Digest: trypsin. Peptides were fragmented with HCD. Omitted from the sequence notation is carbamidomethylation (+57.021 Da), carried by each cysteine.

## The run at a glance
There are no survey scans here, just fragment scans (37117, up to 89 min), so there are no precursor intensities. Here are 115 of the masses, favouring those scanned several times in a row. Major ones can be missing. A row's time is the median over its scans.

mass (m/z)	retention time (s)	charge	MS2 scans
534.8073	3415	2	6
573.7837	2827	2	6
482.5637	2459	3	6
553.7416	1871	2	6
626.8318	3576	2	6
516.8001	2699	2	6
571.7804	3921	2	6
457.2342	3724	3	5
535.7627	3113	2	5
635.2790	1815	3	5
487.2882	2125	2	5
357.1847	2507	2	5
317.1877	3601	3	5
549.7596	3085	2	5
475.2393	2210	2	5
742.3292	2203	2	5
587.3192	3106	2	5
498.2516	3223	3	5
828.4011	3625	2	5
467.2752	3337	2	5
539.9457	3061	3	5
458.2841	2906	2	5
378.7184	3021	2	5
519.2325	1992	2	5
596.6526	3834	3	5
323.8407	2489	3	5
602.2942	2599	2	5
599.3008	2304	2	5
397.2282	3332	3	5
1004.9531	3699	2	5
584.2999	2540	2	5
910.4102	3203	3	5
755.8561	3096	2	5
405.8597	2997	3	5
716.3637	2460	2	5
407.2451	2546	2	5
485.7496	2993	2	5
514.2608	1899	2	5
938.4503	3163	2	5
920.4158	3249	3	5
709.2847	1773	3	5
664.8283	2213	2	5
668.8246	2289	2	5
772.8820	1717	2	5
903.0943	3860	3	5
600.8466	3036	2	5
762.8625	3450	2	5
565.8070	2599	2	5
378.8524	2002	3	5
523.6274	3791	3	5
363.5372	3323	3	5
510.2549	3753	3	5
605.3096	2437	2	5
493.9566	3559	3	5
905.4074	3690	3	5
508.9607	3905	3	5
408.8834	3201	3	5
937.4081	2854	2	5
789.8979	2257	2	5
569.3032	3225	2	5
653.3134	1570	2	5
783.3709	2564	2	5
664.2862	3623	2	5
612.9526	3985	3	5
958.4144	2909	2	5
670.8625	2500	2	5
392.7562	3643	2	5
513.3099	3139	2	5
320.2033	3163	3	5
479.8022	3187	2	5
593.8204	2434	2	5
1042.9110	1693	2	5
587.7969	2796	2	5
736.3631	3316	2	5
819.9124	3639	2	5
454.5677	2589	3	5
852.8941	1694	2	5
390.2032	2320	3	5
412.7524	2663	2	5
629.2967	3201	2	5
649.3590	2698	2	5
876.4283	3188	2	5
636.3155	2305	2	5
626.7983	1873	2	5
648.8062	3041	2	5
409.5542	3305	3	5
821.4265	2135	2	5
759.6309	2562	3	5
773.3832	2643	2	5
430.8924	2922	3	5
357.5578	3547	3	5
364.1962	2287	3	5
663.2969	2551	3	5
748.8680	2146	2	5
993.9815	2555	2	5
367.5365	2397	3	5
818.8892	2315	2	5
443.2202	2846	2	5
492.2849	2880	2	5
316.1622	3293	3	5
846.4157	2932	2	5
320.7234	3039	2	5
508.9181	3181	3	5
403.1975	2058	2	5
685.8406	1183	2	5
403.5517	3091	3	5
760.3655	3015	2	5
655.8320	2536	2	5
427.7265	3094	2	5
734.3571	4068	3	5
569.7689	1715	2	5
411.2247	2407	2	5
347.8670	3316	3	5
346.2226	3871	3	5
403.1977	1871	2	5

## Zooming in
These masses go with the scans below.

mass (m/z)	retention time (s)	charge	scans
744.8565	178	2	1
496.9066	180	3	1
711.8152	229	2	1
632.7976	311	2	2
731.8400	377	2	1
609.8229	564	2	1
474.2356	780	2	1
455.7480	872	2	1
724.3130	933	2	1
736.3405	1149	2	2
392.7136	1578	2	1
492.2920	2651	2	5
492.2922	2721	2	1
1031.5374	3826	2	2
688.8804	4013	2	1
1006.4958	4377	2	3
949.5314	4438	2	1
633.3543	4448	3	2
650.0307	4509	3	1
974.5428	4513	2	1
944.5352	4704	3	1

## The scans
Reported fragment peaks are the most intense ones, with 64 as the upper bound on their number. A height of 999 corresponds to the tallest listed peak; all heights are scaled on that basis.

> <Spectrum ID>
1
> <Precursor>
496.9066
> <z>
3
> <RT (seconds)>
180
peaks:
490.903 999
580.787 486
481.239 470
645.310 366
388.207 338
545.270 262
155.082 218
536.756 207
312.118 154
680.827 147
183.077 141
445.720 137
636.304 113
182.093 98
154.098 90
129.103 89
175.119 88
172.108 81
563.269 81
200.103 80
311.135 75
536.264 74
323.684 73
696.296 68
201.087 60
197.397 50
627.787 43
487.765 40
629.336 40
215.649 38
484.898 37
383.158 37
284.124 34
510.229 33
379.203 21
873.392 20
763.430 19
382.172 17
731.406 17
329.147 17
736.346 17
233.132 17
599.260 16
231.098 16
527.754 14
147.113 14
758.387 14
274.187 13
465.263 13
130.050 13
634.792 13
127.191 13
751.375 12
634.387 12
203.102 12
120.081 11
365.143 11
Potential peptides:
- QAEAQADESERVR (prob. 99%)
Annotation:
| m/z | ion |
|---|---|
| 172.108 | a2 |
| 175.119 | y1 |
| 182.093 | b2-H2O |
| 183.077 | b2-NH3 |
| 200.103 | b2 |
| 201.087 | AE internal |
| 215.649 | y3^2+ |
| 274.187 | y2 |
| 311.135 | b3-H2O |
| 312.118 | b3-NH3 |
| 323.684 | y5^2+ |
| 329.147 | b3 |
| 379.203 | y6-H2O^2+ |
| 382.172 | b4-H2O |
| 383.158 | b4-NH3 |
| 388.207 | y6^2+ |
| 445.720 | y7^2+ |
| 481.239 | y8^2+ |
| 490.903 | p-H2O^3+ |
| 510.229 | b5-H2O |
| 536.264 | y9-H2O^2+ |
| 536.756 | y9-NH3^2+ |
| 545.270 | y9^2+ |
| 580.787 | y10^2+ |
| 599.260 | b11-H2O^2+ |
| 629.336 | y5-NH3 |
| 636.304 | y11-H2O^2+ |
| 645.310 | y11^2+ |
| 680.827 | y12^2+ |
| 696.296 | b7-H2O |
| 758.387 | y6-NH3 |

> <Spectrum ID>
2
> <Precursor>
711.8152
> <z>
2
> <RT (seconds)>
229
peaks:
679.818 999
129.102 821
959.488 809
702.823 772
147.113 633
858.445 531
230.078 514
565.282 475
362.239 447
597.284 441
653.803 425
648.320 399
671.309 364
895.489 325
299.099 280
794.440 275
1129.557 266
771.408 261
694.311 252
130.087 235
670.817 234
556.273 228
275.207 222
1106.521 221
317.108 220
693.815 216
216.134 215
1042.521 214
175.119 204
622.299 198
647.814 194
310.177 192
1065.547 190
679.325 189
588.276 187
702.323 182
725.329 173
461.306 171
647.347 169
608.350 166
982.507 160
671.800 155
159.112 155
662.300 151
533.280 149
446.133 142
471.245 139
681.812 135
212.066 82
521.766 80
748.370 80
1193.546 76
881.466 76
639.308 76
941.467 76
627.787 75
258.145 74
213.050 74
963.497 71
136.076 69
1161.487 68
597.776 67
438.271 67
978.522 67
Potential peptides:
- DNSM(+15.99)TSYM(+15.99)VSKK (prob. 99%)
Annotation:
| m/z | ion |
|---|---|
| 129.102 | y1-H2O |
| 130.087 | y1-NH3 |
| 136.076 | Y immonium |
| 147.113 | y1 |
| 212.066 | b2-H2O |
| 213.050 | b2-NH3 |
| 216.134 | SK internal |
| 230.078 | b2 |
| 275.207 | y2 |
| 299.099 | b3-H2O |
| 317.108 | b3 |
| 362.239 | y3 |
| 446.133 | b4-H2O |
| 461.306 | y4 |
| 471.245 | y8-H2O^2+ |
| 565.282 | y10-CH4SO^2+ |
| 588.276 | y10-H2O^2+ |
| 597.284 | y10^2+ |
| 608.350 | y5 |
| 679.818 | p-CH4SO^2+ |
| 702.823 | p-H2O^2+ |
| 771.408 | y6 |
| 794.440 | y7-CH4SO |
| 858.445 | y7 |
| 895.489 | y8-CH4SO |
| 941.467 | y8-H2O |
| 959.488 | y8 |
| 1042.521 | y9-CH4SO |
| 1106.521 | y9 |
| 1129.557 | y10-CH4SO |
| 1193.546 | y10 |

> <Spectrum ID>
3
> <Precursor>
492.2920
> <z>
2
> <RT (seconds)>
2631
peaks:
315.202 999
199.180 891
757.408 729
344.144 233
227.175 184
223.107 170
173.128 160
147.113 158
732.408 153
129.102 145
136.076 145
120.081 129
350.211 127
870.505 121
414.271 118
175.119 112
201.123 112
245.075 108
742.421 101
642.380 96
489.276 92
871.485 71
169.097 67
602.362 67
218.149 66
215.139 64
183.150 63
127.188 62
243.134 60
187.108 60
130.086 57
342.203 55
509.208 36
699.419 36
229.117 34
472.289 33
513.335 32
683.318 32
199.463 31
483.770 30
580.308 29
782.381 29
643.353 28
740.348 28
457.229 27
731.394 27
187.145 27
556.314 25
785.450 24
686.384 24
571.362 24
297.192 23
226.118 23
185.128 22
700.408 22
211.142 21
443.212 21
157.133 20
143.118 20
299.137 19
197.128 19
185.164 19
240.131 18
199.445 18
Potential peptides:
- IIDEVVPAK (prob. 99%)
Annotation:
| m/z | ion |
|---|---|
| 129.102 | y1-H2O |
| 130.086 | y1-NH3 |
| 147.113 | y1 |
| 169.097 | PA internal |
| 197.128 | VP internal |
| 199.180 | a2 |
| 201.123 | y2-NH3 |
| 218.149 | y2 |
| 227.175 | b2 |
| 229.117 | ID internal |
| 245.075 | DE internal |
| 297.192 | y3-H2O |
| 315.202 | y3 |
| 342.203 | b3 |
| 344.144 | DEV internal |
| 414.271 | y4 |
| 443.212 | DEVV internal |
| 457.229 | IDEV internal |
| 513.335 | y5 |
| 642.380 | y6 |
| 757.408 | y7 |

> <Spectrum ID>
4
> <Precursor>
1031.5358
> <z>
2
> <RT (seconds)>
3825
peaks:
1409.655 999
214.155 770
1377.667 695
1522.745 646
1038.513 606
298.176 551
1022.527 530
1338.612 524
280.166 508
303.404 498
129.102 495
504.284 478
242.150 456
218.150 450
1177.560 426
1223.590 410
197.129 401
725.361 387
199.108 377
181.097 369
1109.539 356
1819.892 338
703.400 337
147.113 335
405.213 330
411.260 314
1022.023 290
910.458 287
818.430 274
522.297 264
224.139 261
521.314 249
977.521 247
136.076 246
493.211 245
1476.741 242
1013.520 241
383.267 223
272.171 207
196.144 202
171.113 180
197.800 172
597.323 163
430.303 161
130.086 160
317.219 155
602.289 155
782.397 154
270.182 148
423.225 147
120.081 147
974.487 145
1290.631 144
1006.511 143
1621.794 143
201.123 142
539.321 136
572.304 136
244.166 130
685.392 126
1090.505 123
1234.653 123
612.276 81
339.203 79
Potential peptides:
- QLPTVIADNAGYDSADLVAK picked at isotope +1 (prob. 90%)
Annotation:
| m/z | ion |
|---|---|
| 129.102 | y1-H2O |
| 130.086 | y1-NH3 |
| 136.076 | Y immonium |
| 147.113 | y1 |
| 171.113 | VA internal |
| 181.097 | PT-H2O internal |
| 199.108 | PT internal |
| 201.123 | y2-NH3 |
| 214.155 | a2 |
| 218.150 | y2 |
| 224.139 | b2-H2O |
| 242.150 | b2 |
| 280.166 | PTV-H2O internal |
| 298.176 | PTV internal |
| 317.219 | y3 |
| 339.203 | b3 |
| 411.260 | LPTV internal |
| 423.225 | b4-NH3 |
| 430.303 | y4 |
| 521.314 | b5-H2O |
| 522.297 | b5-NH3 |
| 539.321 | b5 |
| 597.323 | PTVIAD internal |
| 685.392 | y7-H2O |
| 703.400 | y7 |
| 818.430 | y8 |
| 910.458 | y18^2+ |
| 1006.511 | b10-NH3 |
| 1022.023 | p-H2O^2+ |
| 1022.527 | p-NH3^2+ |
| 1038.513 | y10 |
| 1109.539 | y11 |
| 1223.590 | y12 |
| 1338.612 | y13 |
| 1409.655 | y14 |
| 1522.745 | y15 |
| 1621.794 | y16 |
| 1819.892 | y18 |
Looks chimeric with: ISSGQLVSLSEQQLVDCAK (2+), giving y4 493.211, y10 1177.560, y11 1290.631, y12 1377.667, y13 1476.741

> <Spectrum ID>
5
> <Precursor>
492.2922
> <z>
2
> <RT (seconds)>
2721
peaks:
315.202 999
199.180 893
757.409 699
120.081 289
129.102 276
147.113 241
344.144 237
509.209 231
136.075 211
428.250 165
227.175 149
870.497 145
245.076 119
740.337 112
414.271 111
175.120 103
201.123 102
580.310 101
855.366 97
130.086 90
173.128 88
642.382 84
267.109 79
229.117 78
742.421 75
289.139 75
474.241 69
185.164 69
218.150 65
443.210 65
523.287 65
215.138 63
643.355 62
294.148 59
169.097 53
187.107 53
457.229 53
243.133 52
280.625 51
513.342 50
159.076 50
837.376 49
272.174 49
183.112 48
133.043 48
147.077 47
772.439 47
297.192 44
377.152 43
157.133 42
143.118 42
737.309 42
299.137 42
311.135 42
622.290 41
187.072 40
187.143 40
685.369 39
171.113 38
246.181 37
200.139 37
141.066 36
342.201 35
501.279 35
Same precursor as scan 3, but 2 min later. Recurring here: that scan's b3, y1, y2, y3, y4, y5, y6 and y7.
Potential peptides:
- IIDEVVPAK (prob. 99%)
Annotation:
| m/z | ion |
|---|---|
| 129.102 | y1-H2O |
| 130.086 | y1-NH3 |
| 147.113 | y1 |
| 169.097 | PA internal |
| 199.180 | a2 |
| 200.139 | y2-H2O |
| 201.123 | y2-NH3 |
| 218.150 | y2 |
| 227.175 | b2 |
| 229.117 | ID internal |
| 245.076 | DE internal |
| 297.192 | y3-H2O |
| 315.202 | y3 |
| 342.201 | b3 |
| 344.144 | DEV internal |
| 414.271 | y4 |
| 443.210 | DEVV internal |
| 457.229 | IDEV internal |
| 513.342 | y5 |
| 642.382 | y6 |
| 757.409 | y7 |
| 870.497 | y8 |
Looks chimeric with: HEQNIDCGGGYVK (3+), giving y2 246.181, b2 267.109, b4 509.209, y5 523.287, y6 580.310, b5 622.290, y7 740.337, y8 855.366

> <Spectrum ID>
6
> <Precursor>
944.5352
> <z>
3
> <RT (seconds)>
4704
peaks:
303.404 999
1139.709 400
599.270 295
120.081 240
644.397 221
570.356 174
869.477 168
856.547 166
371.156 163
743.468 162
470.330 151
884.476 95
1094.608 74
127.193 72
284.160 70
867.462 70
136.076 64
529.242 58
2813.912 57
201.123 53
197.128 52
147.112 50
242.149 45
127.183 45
Potential peptides:
- VLLANSGQTPIPTGDLDPSVLVSSPLLK (prob. 90%)
Annotation:
| m/z | ion |
|---|---|
| 147.112 | y1 |
| 284.160 | PSV internal |
| 371.156 | PTGD internal |
| 470.330 | y4 |
| 570.356 | y11^2+ |
| 644.397 | y6 |
| 743.468 | y7 |
| 856.547 | y8 |
| 867.462 | b9-NH3 |
| 869.477 | y17^2+ |
| 884.476 | b9 |
| 1094.608 | b11 |
| 1139.709 | y11 |

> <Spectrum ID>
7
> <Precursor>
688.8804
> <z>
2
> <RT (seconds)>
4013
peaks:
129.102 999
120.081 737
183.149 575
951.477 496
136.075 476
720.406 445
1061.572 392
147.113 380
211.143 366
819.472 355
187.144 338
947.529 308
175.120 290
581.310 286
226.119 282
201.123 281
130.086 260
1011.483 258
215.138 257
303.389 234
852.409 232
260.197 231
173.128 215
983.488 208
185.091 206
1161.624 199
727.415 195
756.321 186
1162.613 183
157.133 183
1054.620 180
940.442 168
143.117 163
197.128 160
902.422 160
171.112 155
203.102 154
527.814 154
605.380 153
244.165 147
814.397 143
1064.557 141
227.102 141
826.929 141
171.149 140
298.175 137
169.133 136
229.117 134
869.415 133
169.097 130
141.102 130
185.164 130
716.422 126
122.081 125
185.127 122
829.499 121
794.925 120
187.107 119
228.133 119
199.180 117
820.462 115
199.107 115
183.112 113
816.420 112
Potential peptides:
- TTLNQVDVAFLR (prob. 99%)
Annotation:
| m/z | ion |
|---|---|
| 120.081 | F immonium |
| 175.120 | y1 |
| 185.091 | b2-H2O |
| 203.102 | b2 |
| 298.175 | b3-H2O |
| 605.380 | y5 |
| 720.406 | y6 |
| 819.472 | y7 |
| 947.529 | y8 |
| 1061.572 | y9 |

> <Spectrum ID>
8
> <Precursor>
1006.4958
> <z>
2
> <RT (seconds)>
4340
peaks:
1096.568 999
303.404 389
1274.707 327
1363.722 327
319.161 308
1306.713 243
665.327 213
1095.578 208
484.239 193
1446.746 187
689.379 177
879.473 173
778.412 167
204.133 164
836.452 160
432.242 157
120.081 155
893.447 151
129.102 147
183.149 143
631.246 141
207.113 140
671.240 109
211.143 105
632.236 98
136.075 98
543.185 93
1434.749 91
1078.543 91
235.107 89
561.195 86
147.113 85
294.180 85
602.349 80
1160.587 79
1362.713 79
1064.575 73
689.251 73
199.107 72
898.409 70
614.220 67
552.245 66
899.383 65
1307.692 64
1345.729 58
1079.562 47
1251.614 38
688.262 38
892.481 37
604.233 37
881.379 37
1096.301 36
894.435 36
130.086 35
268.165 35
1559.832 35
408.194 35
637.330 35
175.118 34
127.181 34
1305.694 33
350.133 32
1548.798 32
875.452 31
Potential peptides:
- SFDNGGAGPIPYFSGIIN(+0.98)GK (prob. 99%)
Annotation:
| m/z | ion |
|---|---|
| 120.081 | F immonium |
| 129.102 | y1-H2O |
| 130.086 | y1-NH3 |
| 136.075 | Y immonium |
| 147.113 | y1 |
| 183.149 | PI-CO internal |
| 204.133 | y2 |
| 207.113 | a2 |
| 211.143 | PI internal |
| 235.107 | b2 |
| 268.165 | GPI internal |
| 319.161 | y3 |
| 350.133 | b3 |
| 432.242 | y4 |
| 552.245 | PYFSG internal |
| 561.195 | b6-NH3 |
| 602.349 | y6 |
| 631.246 | b7-H2O |
| 632.236 | b7-NH3 |
| 665.327 | PYFSGI internal |
| 688.262 | b8-H2O |
| 689.251 | b8-NH3 |
| 689.379 | y7 |
| 836.452 | y8 |
| 898.409 | b10-H2O |
| 899.383 | b10-NH3 |
| 1078.543 | y10-H2O |
| 1096.568 | y10 |
| 1306.713 | y12 |
| 1345.729 | y13-H2O |
| 1363.722 | y13 |
| 1434.749 | y14 |
| 1548.798 | y16 |

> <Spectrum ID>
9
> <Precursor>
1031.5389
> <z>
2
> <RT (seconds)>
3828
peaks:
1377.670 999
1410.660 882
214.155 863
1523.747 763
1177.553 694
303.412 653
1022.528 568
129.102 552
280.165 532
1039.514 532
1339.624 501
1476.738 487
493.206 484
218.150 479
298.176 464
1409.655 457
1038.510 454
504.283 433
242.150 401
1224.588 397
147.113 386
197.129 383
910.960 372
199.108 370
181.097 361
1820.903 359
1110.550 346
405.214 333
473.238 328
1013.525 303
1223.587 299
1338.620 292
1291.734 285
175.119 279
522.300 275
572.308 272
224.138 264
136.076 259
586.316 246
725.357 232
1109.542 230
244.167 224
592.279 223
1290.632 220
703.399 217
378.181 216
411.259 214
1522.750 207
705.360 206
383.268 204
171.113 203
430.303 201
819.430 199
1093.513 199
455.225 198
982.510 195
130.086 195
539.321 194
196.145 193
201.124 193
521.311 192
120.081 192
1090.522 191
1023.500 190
Potential peptides:
- ISSGQLVSLSEQQLVDCAK (prob. 90%)
Annotation:
| m/z | ion |
|---|---|
| 129.102 | y1-H2O |
| 130.086 | y1-NH3 |
| 147.113 | y1 |
| 201.124 | b2 |
| 218.150 | y2 |
| 378.181 | y3 |
| 455.225 | b5-H2O |
| 473.238 | b5 |
| 493.206 | y4 |
| 586.316 | b6 |
| 592.279 | y5 |
| 705.360 | y6 |
| 1022.528 | p-H2O^2+ |
| 1090.522 | y9 |
| 1177.553 | y10 |
| 1290.632 | y11 |
| 1377.670 | y12 |
| 1476.738 | y13 |
Looks chimeric with: QLPTVIADNAGYDSADLVAK (2+), giving b2 242.150, y4 430.303, b5 539.321, y7 703.399, y10 1038.510, y11 1109.542, y12 1223.587, y13 1338.620, y14 1409.655, y15 1522.750

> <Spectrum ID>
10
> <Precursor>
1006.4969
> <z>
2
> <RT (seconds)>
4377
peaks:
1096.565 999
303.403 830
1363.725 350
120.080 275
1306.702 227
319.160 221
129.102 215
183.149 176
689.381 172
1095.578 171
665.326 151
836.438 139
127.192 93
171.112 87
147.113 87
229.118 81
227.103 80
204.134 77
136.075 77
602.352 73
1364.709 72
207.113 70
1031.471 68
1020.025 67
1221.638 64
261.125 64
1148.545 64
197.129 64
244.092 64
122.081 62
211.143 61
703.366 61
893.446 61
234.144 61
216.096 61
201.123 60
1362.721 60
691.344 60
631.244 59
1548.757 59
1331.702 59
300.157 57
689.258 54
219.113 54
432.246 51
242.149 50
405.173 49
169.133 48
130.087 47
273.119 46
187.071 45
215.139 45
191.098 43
The same precursor as scan 8. Recurring here: scan 8's y2, y3, y4, y6, y7, y10, y12 and y13.
Potential peptides:
- SFDNGGAGPIPYFSGIIN(+0.98)GK (prob. 99%)
Annotation:
| m/z | ion |
|---|---|
| 120.080 | F immonium |
| 129.102 | y1-H2O |
| 130.087 | y1-NH3 |
| 136.075 | Y immonium |
| 147.113 | y1 |
| 171.112 | GI internal |
| 183.149 | PI-CO internal |
| 201.123 | IN(+0.98)-CO internal |
| 204.134 | y2 |
| 207.113 | a2 |
| 211.143 | PI internal |
| 229.118 | IN(+0.98) internal |
| 261.125 | PY internal |
| 319.160 | y3 |
| 432.246 | y4 |
| 602.352 | y6 |
| 631.244 | b7-H2O |
| 665.326 | PYFSGI internal |
| 689.258 | b8-NH3 |
| 689.381 | y7 |
| 1096.565 | y10 |
| 1306.702 | y12 |
| 1363.725 | y13 |

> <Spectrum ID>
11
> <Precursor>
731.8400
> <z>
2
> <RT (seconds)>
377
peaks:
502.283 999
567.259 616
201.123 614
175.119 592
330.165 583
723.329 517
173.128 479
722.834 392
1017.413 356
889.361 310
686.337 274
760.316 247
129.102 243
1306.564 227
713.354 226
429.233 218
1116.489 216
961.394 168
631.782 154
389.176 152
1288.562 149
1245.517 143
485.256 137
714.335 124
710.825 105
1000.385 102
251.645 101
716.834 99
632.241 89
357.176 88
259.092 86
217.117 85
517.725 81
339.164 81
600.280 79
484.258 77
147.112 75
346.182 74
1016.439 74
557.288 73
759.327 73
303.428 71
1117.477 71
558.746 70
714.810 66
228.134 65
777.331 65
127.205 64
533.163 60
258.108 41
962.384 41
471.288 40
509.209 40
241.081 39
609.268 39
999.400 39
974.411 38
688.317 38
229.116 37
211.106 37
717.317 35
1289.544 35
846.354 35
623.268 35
Potential peptides:
- SLEVQECDGNRR (prob. 99%)
Annotation:
| m/z | ion |
|---|---|
| 173.128 | a2 |
| 175.119 | y1 |
| 201.123 | b2 |
| 211.106 | EV-H2O internal |
| 228.134 | VQ internal |
| 229.116 | EV internal |
| 258.108 | QE internal |
| 330.165 | b3 |
| 339.164 | EVQ-H2O internal |
| 357.176 | EVQ internal |
| 389.176 | y6^2+ |
| 429.233 | b4 |
| 485.256 | y4-NH3 |
| 502.283 | y4 |
| 509.209 | y8-NH3^2+ |
| 517.725 | y8^2+ |
| 533.163 | QECD internal |
| 557.288 | b5 |
| 558.746 | y9-NH3^2+ |
| 567.259 | y9^2+ |
| 600.280 | y5-NH3 |
| 623.268 | y10-NH3^2+ |
| 631.782 | y10^2+ |
| 686.337 | b6 |
| 688.317 | y11^2+ |
| 722.834 | p-H2O^2+ |
| 723.329 | p-NH3^2+ |
| 759.327 | y6-H2O |
| 760.316 | y6-NH3 |
| 777.331 | y6 |
| 846.354 | b7 |
| 889.361 | y7-NH3 |
| 961.394 | b8 |
| 1016.439 | y8-H2O |
| 1017.413 | y8-NH3 |
| 1116.489 | y9-NH3 |
| 1245.517 | y10-NH3 |
| 1288.562 | b11 |

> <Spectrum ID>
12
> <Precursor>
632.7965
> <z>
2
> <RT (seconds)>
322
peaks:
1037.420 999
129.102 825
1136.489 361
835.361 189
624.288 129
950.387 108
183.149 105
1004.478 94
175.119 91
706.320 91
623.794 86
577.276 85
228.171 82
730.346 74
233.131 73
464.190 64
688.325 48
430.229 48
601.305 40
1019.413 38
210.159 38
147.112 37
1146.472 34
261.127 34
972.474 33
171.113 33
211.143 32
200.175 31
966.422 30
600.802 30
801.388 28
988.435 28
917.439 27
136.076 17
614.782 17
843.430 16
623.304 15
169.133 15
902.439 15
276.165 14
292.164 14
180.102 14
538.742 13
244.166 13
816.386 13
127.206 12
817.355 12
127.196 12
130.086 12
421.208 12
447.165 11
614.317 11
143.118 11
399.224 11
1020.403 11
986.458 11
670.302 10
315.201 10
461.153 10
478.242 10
Potential peptides:
- KVSDEEICER (prob. 99%)
Annotation:
| m/z | ion |
|---|---|
| 175.119 | y1 |
| 200.175 | a2 |
| 210.159 | b2-H2O |
| 211.143 | b2-NH3 |
| 228.171 | b2 |
| 315.201 | b3 |
| 430.229 | b4 |
| 447.165 | y3-NH3 |
| 461.153 | SDEE internal |
| 464.190 | y3 |
| 577.276 | y4 |
| 623.794 | p-H2O^2+ |
| 624.288 | p-NH3^2+ |
| 670.302 | b6-H2O |
| 706.320 | y5 |
| 817.355 | y6-H2O |
| 835.361 | y6 |
| 950.387 | y7 |
| 1019.413 | y8-H2O |
| 1020.403 | y8-NH3 |
| 1037.420 | y8 |
| 1136.489 | y9 |

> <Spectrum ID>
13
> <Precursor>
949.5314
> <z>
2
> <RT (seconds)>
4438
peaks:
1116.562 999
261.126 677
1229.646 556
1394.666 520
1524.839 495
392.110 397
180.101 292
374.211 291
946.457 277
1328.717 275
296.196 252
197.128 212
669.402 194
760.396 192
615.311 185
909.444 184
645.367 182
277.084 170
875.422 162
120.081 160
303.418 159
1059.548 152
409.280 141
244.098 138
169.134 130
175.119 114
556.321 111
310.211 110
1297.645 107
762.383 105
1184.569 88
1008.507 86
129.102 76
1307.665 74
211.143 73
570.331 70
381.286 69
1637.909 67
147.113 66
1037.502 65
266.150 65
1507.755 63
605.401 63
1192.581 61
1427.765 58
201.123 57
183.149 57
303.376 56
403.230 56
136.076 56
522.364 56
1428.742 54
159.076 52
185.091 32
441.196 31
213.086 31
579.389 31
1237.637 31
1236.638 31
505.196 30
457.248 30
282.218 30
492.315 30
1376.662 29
Potential peptides:
- LM(+15.99)LPVVIGLADDSVANVR (prob. 90%)
Annotation:
| m/z | ion |
|---|---|
| 175.119 | y1 |
| 183.149 | LP-CO internal |
| 197.128 | b2-CH4SO |
| 211.143 | LP internal |
| 261.126 | b2 |
| 296.196 | PVV internal |
| 310.211 | b3-CH4SO |
| 374.211 | b3 |
| 409.280 | LPVV internal |
| 457.248 | M(+15.99)LPV internal |
| 570.331 | b5 |
| 579.389 | PVVIGL internal |
| 605.401 | b6-CH4SO |
| 645.367 | y6 |
| 669.402 | b6 |
| 760.396 | y7 |
| 875.422 | y8 |
| 946.457 | y9 |
| 1059.548 | y10 |
| 1116.562 | y11 |
| 1229.646 | y12 |
| 1328.717 | y13 |
| 1524.839 | y15 |
| 1637.909 | y16 |

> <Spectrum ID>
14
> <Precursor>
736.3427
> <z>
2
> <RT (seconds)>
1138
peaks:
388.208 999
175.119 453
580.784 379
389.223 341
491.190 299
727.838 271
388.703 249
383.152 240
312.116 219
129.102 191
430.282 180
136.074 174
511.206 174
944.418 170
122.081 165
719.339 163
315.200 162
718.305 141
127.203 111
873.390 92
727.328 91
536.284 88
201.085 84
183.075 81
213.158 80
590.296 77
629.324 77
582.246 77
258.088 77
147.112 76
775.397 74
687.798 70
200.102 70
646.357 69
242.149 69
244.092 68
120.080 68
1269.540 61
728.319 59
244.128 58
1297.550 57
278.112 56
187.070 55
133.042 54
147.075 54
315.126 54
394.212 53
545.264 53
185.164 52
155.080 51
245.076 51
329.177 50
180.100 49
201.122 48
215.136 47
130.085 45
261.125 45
Relative to scan 1, this peptide measures about 17.03 Da lighter. Shared peaks include that scan's y1, y6^2+, y9^2+ and y10^2+. Shifted by that mass: that scan's b2 to 183.075, b3 to 312.116.
Potential peptides:
- (-17.03)-QAEAQADESERVR (prob. 99%)
Annotation:
| m/z | ion |
|---|---|
| 155.080 | a2 |
| 175.119 | y1 |
| 183.075 | b2 |
| 187.070 | AD internal |
| 200.102 | AQ internal |
| 201.085 | AE internal |
| 245.076 | DE internal |
| 312.116 | b3 |
| 315.126 | QAD internal |
| 383.152 | b4 |
| 388.208 | y6^2+ |
| 430.282 | y3 |
| 511.206 | b5 |
| 545.264 | y9^2+ |
| 580.784 | y10^2+ |
| 582.246 | b6 |
| 629.324 | y5-NH3 |
| 646.357 | y5 |
| 727.328 | p-H2O^2+ |
| 775.397 | y6 |
| 873.390 | y7-NH3 |
| 944.418 | y8-NH3 |
| 1297.550 | b12 |

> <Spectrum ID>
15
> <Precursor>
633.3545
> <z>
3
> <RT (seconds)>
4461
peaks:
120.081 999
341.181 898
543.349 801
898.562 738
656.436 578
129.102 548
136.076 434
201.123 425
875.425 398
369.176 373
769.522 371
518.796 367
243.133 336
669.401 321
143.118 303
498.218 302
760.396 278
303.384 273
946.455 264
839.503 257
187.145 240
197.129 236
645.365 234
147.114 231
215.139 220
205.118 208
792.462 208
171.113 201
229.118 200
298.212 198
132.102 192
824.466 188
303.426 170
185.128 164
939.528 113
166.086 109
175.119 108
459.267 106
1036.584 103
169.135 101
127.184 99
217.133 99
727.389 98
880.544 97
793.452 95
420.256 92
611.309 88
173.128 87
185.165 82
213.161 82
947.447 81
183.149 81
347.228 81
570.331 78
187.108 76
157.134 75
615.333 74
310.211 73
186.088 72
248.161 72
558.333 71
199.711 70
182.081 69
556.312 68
Same neutral mass as scan 13, in a different charge state and at about the same time. The peaks in common include scan 13's b5, b6, y1, y6, y7, y8 and y9.
Potential peptides:
- LM(+15.99)LPVVIGLADDSVANVR (prob. 90%)
Annotation:
| m/z | ion |
|---|---|
| 175.119 | y1 |
| 197.129 | b2-CH4SO |
| 310.211 | b3-CH4SO |
| 459.267 | y4 |
| 558.333 | y5 |
| 570.331 | b5 |
| 615.333 | y12^2+ |
| 645.365 | y6 |
| 669.401 | b6 |
| 760.396 | y7 |
| 839.503 | b8 |
| 875.425 | y8 |
| 946.455 | y9 |

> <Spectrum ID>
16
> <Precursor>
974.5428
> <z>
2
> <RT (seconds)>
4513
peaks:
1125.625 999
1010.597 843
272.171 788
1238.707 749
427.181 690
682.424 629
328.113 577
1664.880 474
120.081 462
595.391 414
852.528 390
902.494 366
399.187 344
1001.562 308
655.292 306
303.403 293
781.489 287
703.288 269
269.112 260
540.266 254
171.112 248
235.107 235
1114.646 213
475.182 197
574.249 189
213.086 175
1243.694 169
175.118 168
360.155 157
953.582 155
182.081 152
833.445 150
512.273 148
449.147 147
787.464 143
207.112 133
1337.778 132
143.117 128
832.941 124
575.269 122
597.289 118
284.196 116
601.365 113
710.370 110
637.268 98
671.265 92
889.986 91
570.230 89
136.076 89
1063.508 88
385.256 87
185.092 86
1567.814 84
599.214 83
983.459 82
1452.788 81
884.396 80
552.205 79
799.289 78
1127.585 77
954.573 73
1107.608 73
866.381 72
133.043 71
Potential peptides:
- GIIPDDVIDGTAVSPLIPR (prob. 99%)
Annotation:
| m/z | ion |
|---|---|
| 143.117 | a2 |
| 171.112 | b2 |
| 175.118 | y1 |
| 185.092 | SP internal |
| 213.086 | PD internal |
| 272.171 | y2 |
| 284.196 | b3 |
| 328.113 | PDD internal |
| 385.256 | y3 |
| 427.181 | PDDV internal |
| 540.266 | PDDVI internal |
| 595.391 | y5 |
| 655.292 | PDDVID internal |
| 682.424 | y6 |
| 710.370 | b7 |
| 781.489 | y7 |
| 832.941 | y16^2+ |
| 833.445 | y16^2+ isotope |
| 852.528 | y8 |
| 953.582 | y9 |
| 1010.597 | y10 |
| 1107.608 | y11-H2O |
| 1125.625 | y11 |
| 1238.707 | y12 |
| 1337.778 | y13 |
| 1452.788 | y14 |
| 1567.814 | y15 |
| 1664.880 | y16 |

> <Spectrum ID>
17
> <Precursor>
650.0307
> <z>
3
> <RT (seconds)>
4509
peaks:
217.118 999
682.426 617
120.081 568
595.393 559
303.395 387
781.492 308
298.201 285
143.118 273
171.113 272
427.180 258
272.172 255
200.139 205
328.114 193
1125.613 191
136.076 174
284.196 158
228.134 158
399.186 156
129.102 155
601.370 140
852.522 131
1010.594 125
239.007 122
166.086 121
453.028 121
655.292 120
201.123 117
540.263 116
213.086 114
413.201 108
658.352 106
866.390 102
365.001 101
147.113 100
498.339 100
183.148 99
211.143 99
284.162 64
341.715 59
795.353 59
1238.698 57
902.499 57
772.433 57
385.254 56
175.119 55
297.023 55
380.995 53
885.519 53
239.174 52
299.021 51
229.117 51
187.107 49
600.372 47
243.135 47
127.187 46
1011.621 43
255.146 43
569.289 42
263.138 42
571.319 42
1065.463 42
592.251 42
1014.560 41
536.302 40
The same neutral mass as scan 16, in a different charge state and at about the same time. Recurring here: that scan's y3, y5, y6, y7, y8, y10, y11 and y12.
Potential peptides:
- GIIPDDVIDGTAVSPLIPR (prob. 99%)
Annotation:
| m/z | ion |
|---|---|
| 143.118 | a2 |
| 171.113 | b2 |
| 175.119 | y1 |
| 255.146 | y2-NH3 |
| 272.172 | y2 |
| 284.162 | VSP internal |
| 284.196 | b3 |
| 298.201 | y5^2+ |
| 328.114 | PDD internal |
| 341.715 | y6^2+ |
| 385.254 | y3 |
| 427.180 | PDDV internal |
| 498.339 | y4 |
| 540.263 | PDDVI internal |
| 595.393 | y5 |
| 655.292 | PDDVID internal |
| 682.426 | y6 |
| 781.492 | y7 |
| 852.522 | y8 |
| 1010.594 | y10 |
| 1125.613 | y11 |
| 1238.698 | y12 |

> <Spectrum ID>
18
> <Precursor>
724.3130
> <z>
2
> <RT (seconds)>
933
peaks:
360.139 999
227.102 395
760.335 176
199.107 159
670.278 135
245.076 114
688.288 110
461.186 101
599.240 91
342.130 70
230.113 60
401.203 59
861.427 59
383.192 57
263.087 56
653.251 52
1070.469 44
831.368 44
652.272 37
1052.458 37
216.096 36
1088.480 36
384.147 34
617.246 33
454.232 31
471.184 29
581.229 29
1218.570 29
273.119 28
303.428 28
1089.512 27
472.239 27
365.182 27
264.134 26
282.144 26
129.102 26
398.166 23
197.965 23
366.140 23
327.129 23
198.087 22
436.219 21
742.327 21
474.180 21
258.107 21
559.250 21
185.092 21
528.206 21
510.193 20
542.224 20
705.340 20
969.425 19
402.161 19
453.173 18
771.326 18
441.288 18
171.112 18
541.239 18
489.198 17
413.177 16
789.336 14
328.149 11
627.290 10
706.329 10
Potential peptides:
- EGSQSGAAPTTTPED (prob. 99%)
Annotation:
| m/z | ion |
|---|---|
| 171.112 | PT-CO internal |
| 198.087 | SQ-H2O internal |
| 199.107 | PT internal |
| 216.096 | SQ internal |
| 227.102 | PE internal |
| 245.076 | y2-H2O |
| 263.087 | y2 |
| 273.119 | GSQ internal |
| 328.149 | TPE internal |
| 342.130 | y3-H2O |
| 360.139 | y3 |
| 384.147 | b4-H2O |
| 401.203 | PTTT internal |
| 402.161 | b4 |
| 461.186 | y4 |
| 471.184 | b5-H2O |
| 489.198 | b5 |
| 528.206 | b6-H2O |
| 599.240 | b7-H2O |
| 617.246 | b7 |
| 670.278 | b8-H2O |
| 688.288 | b8 |
| 742.327 | y7-H2O |
| 760.335 | y7 |
| 831.368 | y8 |
| 969.425 | b11-H2O |
| 1070.469 | b12-H2O |
| 1088.480 | b12 |

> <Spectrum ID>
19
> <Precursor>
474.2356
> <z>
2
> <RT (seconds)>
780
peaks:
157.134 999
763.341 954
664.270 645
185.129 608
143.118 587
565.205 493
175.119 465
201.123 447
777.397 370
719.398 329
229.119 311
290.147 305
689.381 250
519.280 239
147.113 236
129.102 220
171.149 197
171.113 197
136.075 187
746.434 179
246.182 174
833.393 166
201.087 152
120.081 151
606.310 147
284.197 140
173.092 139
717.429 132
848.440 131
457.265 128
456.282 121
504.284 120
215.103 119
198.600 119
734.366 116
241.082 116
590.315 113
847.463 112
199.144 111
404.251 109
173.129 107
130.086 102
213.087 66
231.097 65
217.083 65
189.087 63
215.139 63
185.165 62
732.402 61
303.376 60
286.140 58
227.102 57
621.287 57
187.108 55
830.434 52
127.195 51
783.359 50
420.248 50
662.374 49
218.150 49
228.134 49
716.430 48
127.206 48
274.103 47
Potential peptides:
- AIVVCDDR (prob. 95%)
Annotation:
| m/z | ion |
|---|---|
| 157.134 | a2 |
| 175.119 | y1 |
| 185.129 | b2 |
| 274.103 | y4-H2O^2+ |
| 284.197 | b3 |
| 290.147 | y2 |
| 565.205 | y4 |
| 664.270 | y5 |
| 763.341 | y6 |

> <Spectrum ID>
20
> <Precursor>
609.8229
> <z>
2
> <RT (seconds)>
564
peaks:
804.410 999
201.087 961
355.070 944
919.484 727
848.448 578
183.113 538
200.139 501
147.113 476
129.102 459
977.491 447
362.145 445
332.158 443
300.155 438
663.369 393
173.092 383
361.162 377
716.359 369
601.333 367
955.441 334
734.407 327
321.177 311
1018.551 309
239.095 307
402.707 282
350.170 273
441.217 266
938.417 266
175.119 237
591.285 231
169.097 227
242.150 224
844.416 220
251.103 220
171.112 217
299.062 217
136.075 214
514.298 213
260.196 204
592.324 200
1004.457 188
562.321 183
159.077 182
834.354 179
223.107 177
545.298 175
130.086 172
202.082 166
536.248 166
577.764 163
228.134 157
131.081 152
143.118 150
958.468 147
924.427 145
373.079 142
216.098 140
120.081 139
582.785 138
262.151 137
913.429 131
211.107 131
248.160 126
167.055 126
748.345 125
Potential peptides:
- AEVANATSQVTK (prob. 99%)
Annotation:
| m/z | ion |
|---|---|
| 129.102 | y1-H2O |
| 130.086 | y1-NH3 |
| 147.113 | y1 |
| 173.092 | a2 |
| 201.087 | b2 |
| 248.160 | y2 |
| 300.155 | b3 |
| 545.298 | y5-NH3 |
| 562.321 | y5 |
| 663.369 | y6 |
| 734.407 | y7 |
| 848.448 | y8 |
| 919.484 | y9 |
| 1018.551 | y10 |

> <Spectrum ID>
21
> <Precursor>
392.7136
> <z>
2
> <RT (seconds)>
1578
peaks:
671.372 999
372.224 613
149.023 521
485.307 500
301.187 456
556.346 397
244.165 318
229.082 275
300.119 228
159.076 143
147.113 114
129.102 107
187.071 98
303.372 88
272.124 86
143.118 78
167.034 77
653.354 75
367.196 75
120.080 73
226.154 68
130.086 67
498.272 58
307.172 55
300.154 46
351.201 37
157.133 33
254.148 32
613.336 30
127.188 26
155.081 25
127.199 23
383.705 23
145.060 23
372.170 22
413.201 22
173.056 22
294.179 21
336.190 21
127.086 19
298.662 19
Potential peptides:
- (+42.01)-ADAIAGPK (prob. 99%)
Annotation:
| m/z | ion |
|---|---|
| 127.086 | GP-CO internal |
| 129.102 | y1-H2O |
| 130.086 | y1-NH3 |
| 147.113 | y1 |
| 155.081 | GP internal |
| 159.076 | DA-CO internal |
| 187.071 | DA internal |
| 226.154 | y2-H2O |
| 229.082 | b2 |
| 244.165 | y2 |
| 272.124 | a3 |
| 300.119 | b3 |
| 300.154 | DAI internal |
| 301.187 | y3 |
| 336.190 | y7^2+ |
| 372.224 | y4 |
| 383.705 | p-H2O^2+ |
| 413.201 | b4 |
| 485.307 | y5 |
| 556.346 | y6 |
| 653.354 | y7-H2O |
| 671.372 | y7 |

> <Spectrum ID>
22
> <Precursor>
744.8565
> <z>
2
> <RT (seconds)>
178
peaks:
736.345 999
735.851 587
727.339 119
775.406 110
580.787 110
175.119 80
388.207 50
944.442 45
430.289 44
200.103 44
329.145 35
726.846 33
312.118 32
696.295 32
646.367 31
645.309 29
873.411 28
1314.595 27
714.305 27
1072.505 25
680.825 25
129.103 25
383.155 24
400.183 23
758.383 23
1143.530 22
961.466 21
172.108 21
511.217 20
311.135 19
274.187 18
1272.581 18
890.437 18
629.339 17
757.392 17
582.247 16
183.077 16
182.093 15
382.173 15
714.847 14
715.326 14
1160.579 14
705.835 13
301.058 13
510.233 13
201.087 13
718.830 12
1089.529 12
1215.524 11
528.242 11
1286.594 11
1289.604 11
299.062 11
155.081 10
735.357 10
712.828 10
The same neutral mass as scan 1, in a different charge state and at about the same time. Recurring here: that scan's b2, b3, y1, y2, y6^2+, y10^2+, y11^2+ and y12^2+.
Potential peptides:
- QAEAQADESERVR (prob. 99%)
Annotation:
| m/z | ion |
|---|---|
| 172.108 | a2 |
| 175.119 | y1 |
| 182.093 | b2-H2O |
| 183.077 | b2-NH3 |
| 200.103 | b2 |
| 201.087 | AE internal |
| 274.187 | y2 |
| 311.135 | b3-H2O |
| 312.118 | b3-NH3 |
| 329.145 | b3 |
| 382.173 | b4-H2O |
| 383.155 | b4-NH3 |
| 388.207 | y6^2+ |
| 400.183 | b4 |
| 430.289 | y3 |
| 510.233 | b5-H2O |
| 511.217 | b5-NH3 |
| 528.242 | b5 |
| 580.787 | y10^2+ |
| 582.247 | b6-NH3 |
| 629.339 | y5-NH3 |
| 645.309 | y11^2+ |
| 646.367 | y5 |
| 680.825 | y12^2+ |
| 696.295 | b7-H2O |
| 714.305 | b7 |
| 735.851 | p-H2O^2+ |
| 736.345 | p-NH3^2+ |
| 757.392 | y6-H2O |
| 758.383 | y6-NH3 |
| 775.406 | y6 |
| 873.411 | y7-NH3 |
| 890.437 | y7 |
| 944.442 | y8-NH3 |
| 961.466 | y8 |
| 1072.505 | y9-NH3 |
| 1089.529 | y9 |
| 1143.530 | y10-NH3 |
| 1215.524 | b11 |
| 1272.581 | y11-NH3 |
| 1286.594 | a12 |
| 1289.604 | y11 |
| 1314.595 | b12 |

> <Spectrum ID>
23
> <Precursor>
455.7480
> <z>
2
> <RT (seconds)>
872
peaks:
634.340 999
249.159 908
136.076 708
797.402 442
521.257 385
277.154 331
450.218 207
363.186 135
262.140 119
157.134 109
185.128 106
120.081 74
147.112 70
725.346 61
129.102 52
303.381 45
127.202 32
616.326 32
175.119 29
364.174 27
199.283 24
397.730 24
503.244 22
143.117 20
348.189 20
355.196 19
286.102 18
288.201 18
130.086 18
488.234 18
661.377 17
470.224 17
Potential peptides:
- IYLASTDK (prob. 99%)
Annotation:
| m/z | ion |
|---|---|
| 129.102 | y1-H2O |
| 130.086 | y1-NH3 |
| 136.076 | Y immonium |
| 147.112 | y1 |
| 157.134 | LA-CO internal |
| 185.128 | LA internal |
| 249.159 | a2 |
| 262.140 | y2 |
| 277.154 | b2 |
| 348.189 | YLA internal |
| 363.186 | y3 |
| 450.218 | y4 |
| 503.244 | y5-H2O |
| 521.257 | y5 |
| 616.326 | y6-H2O |
| 634.340 | y6 |
| 797.402 | y7 |

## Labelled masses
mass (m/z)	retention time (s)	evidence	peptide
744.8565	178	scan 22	QAEAQADESERVR
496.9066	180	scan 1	QAEAQADESERVR
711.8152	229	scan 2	DNSM(+15.99)TSYM(+15.99)VSKK
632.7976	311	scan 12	KVSDEEICER
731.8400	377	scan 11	SLEVQECDGNRR
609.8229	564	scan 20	AEVANATSQVTK
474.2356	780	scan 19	AIVVCDDR
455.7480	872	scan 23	IYLASTDK
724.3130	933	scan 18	EGSQSGAAPTTTPED
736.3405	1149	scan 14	(-17.03)-QAEAQADESERVR
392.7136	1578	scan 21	(+42.01)-ADAIAGPK
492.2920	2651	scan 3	IIDEVVPAK
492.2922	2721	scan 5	IIDEVVPAK
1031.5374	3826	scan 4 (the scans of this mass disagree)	QLPTVIADNAGYDSADLVAK picked at isotope +1
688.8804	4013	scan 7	TTLNQVDVAFLR
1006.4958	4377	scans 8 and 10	SFDNGGAGPIPYFSGIIN(+0.98)GK
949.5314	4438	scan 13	LM(+15.99)LPVVIGLADDSVANVR
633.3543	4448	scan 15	LM(+15.99)LPVVIGLADDSVANVR
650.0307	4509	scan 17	GIIPDDVIDGTAVSPLIPR
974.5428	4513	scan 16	GIIPDDVIDGTAVSPLIPR
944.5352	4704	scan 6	VLLANSGQTPIPTGDLDPSVLVSSPLLK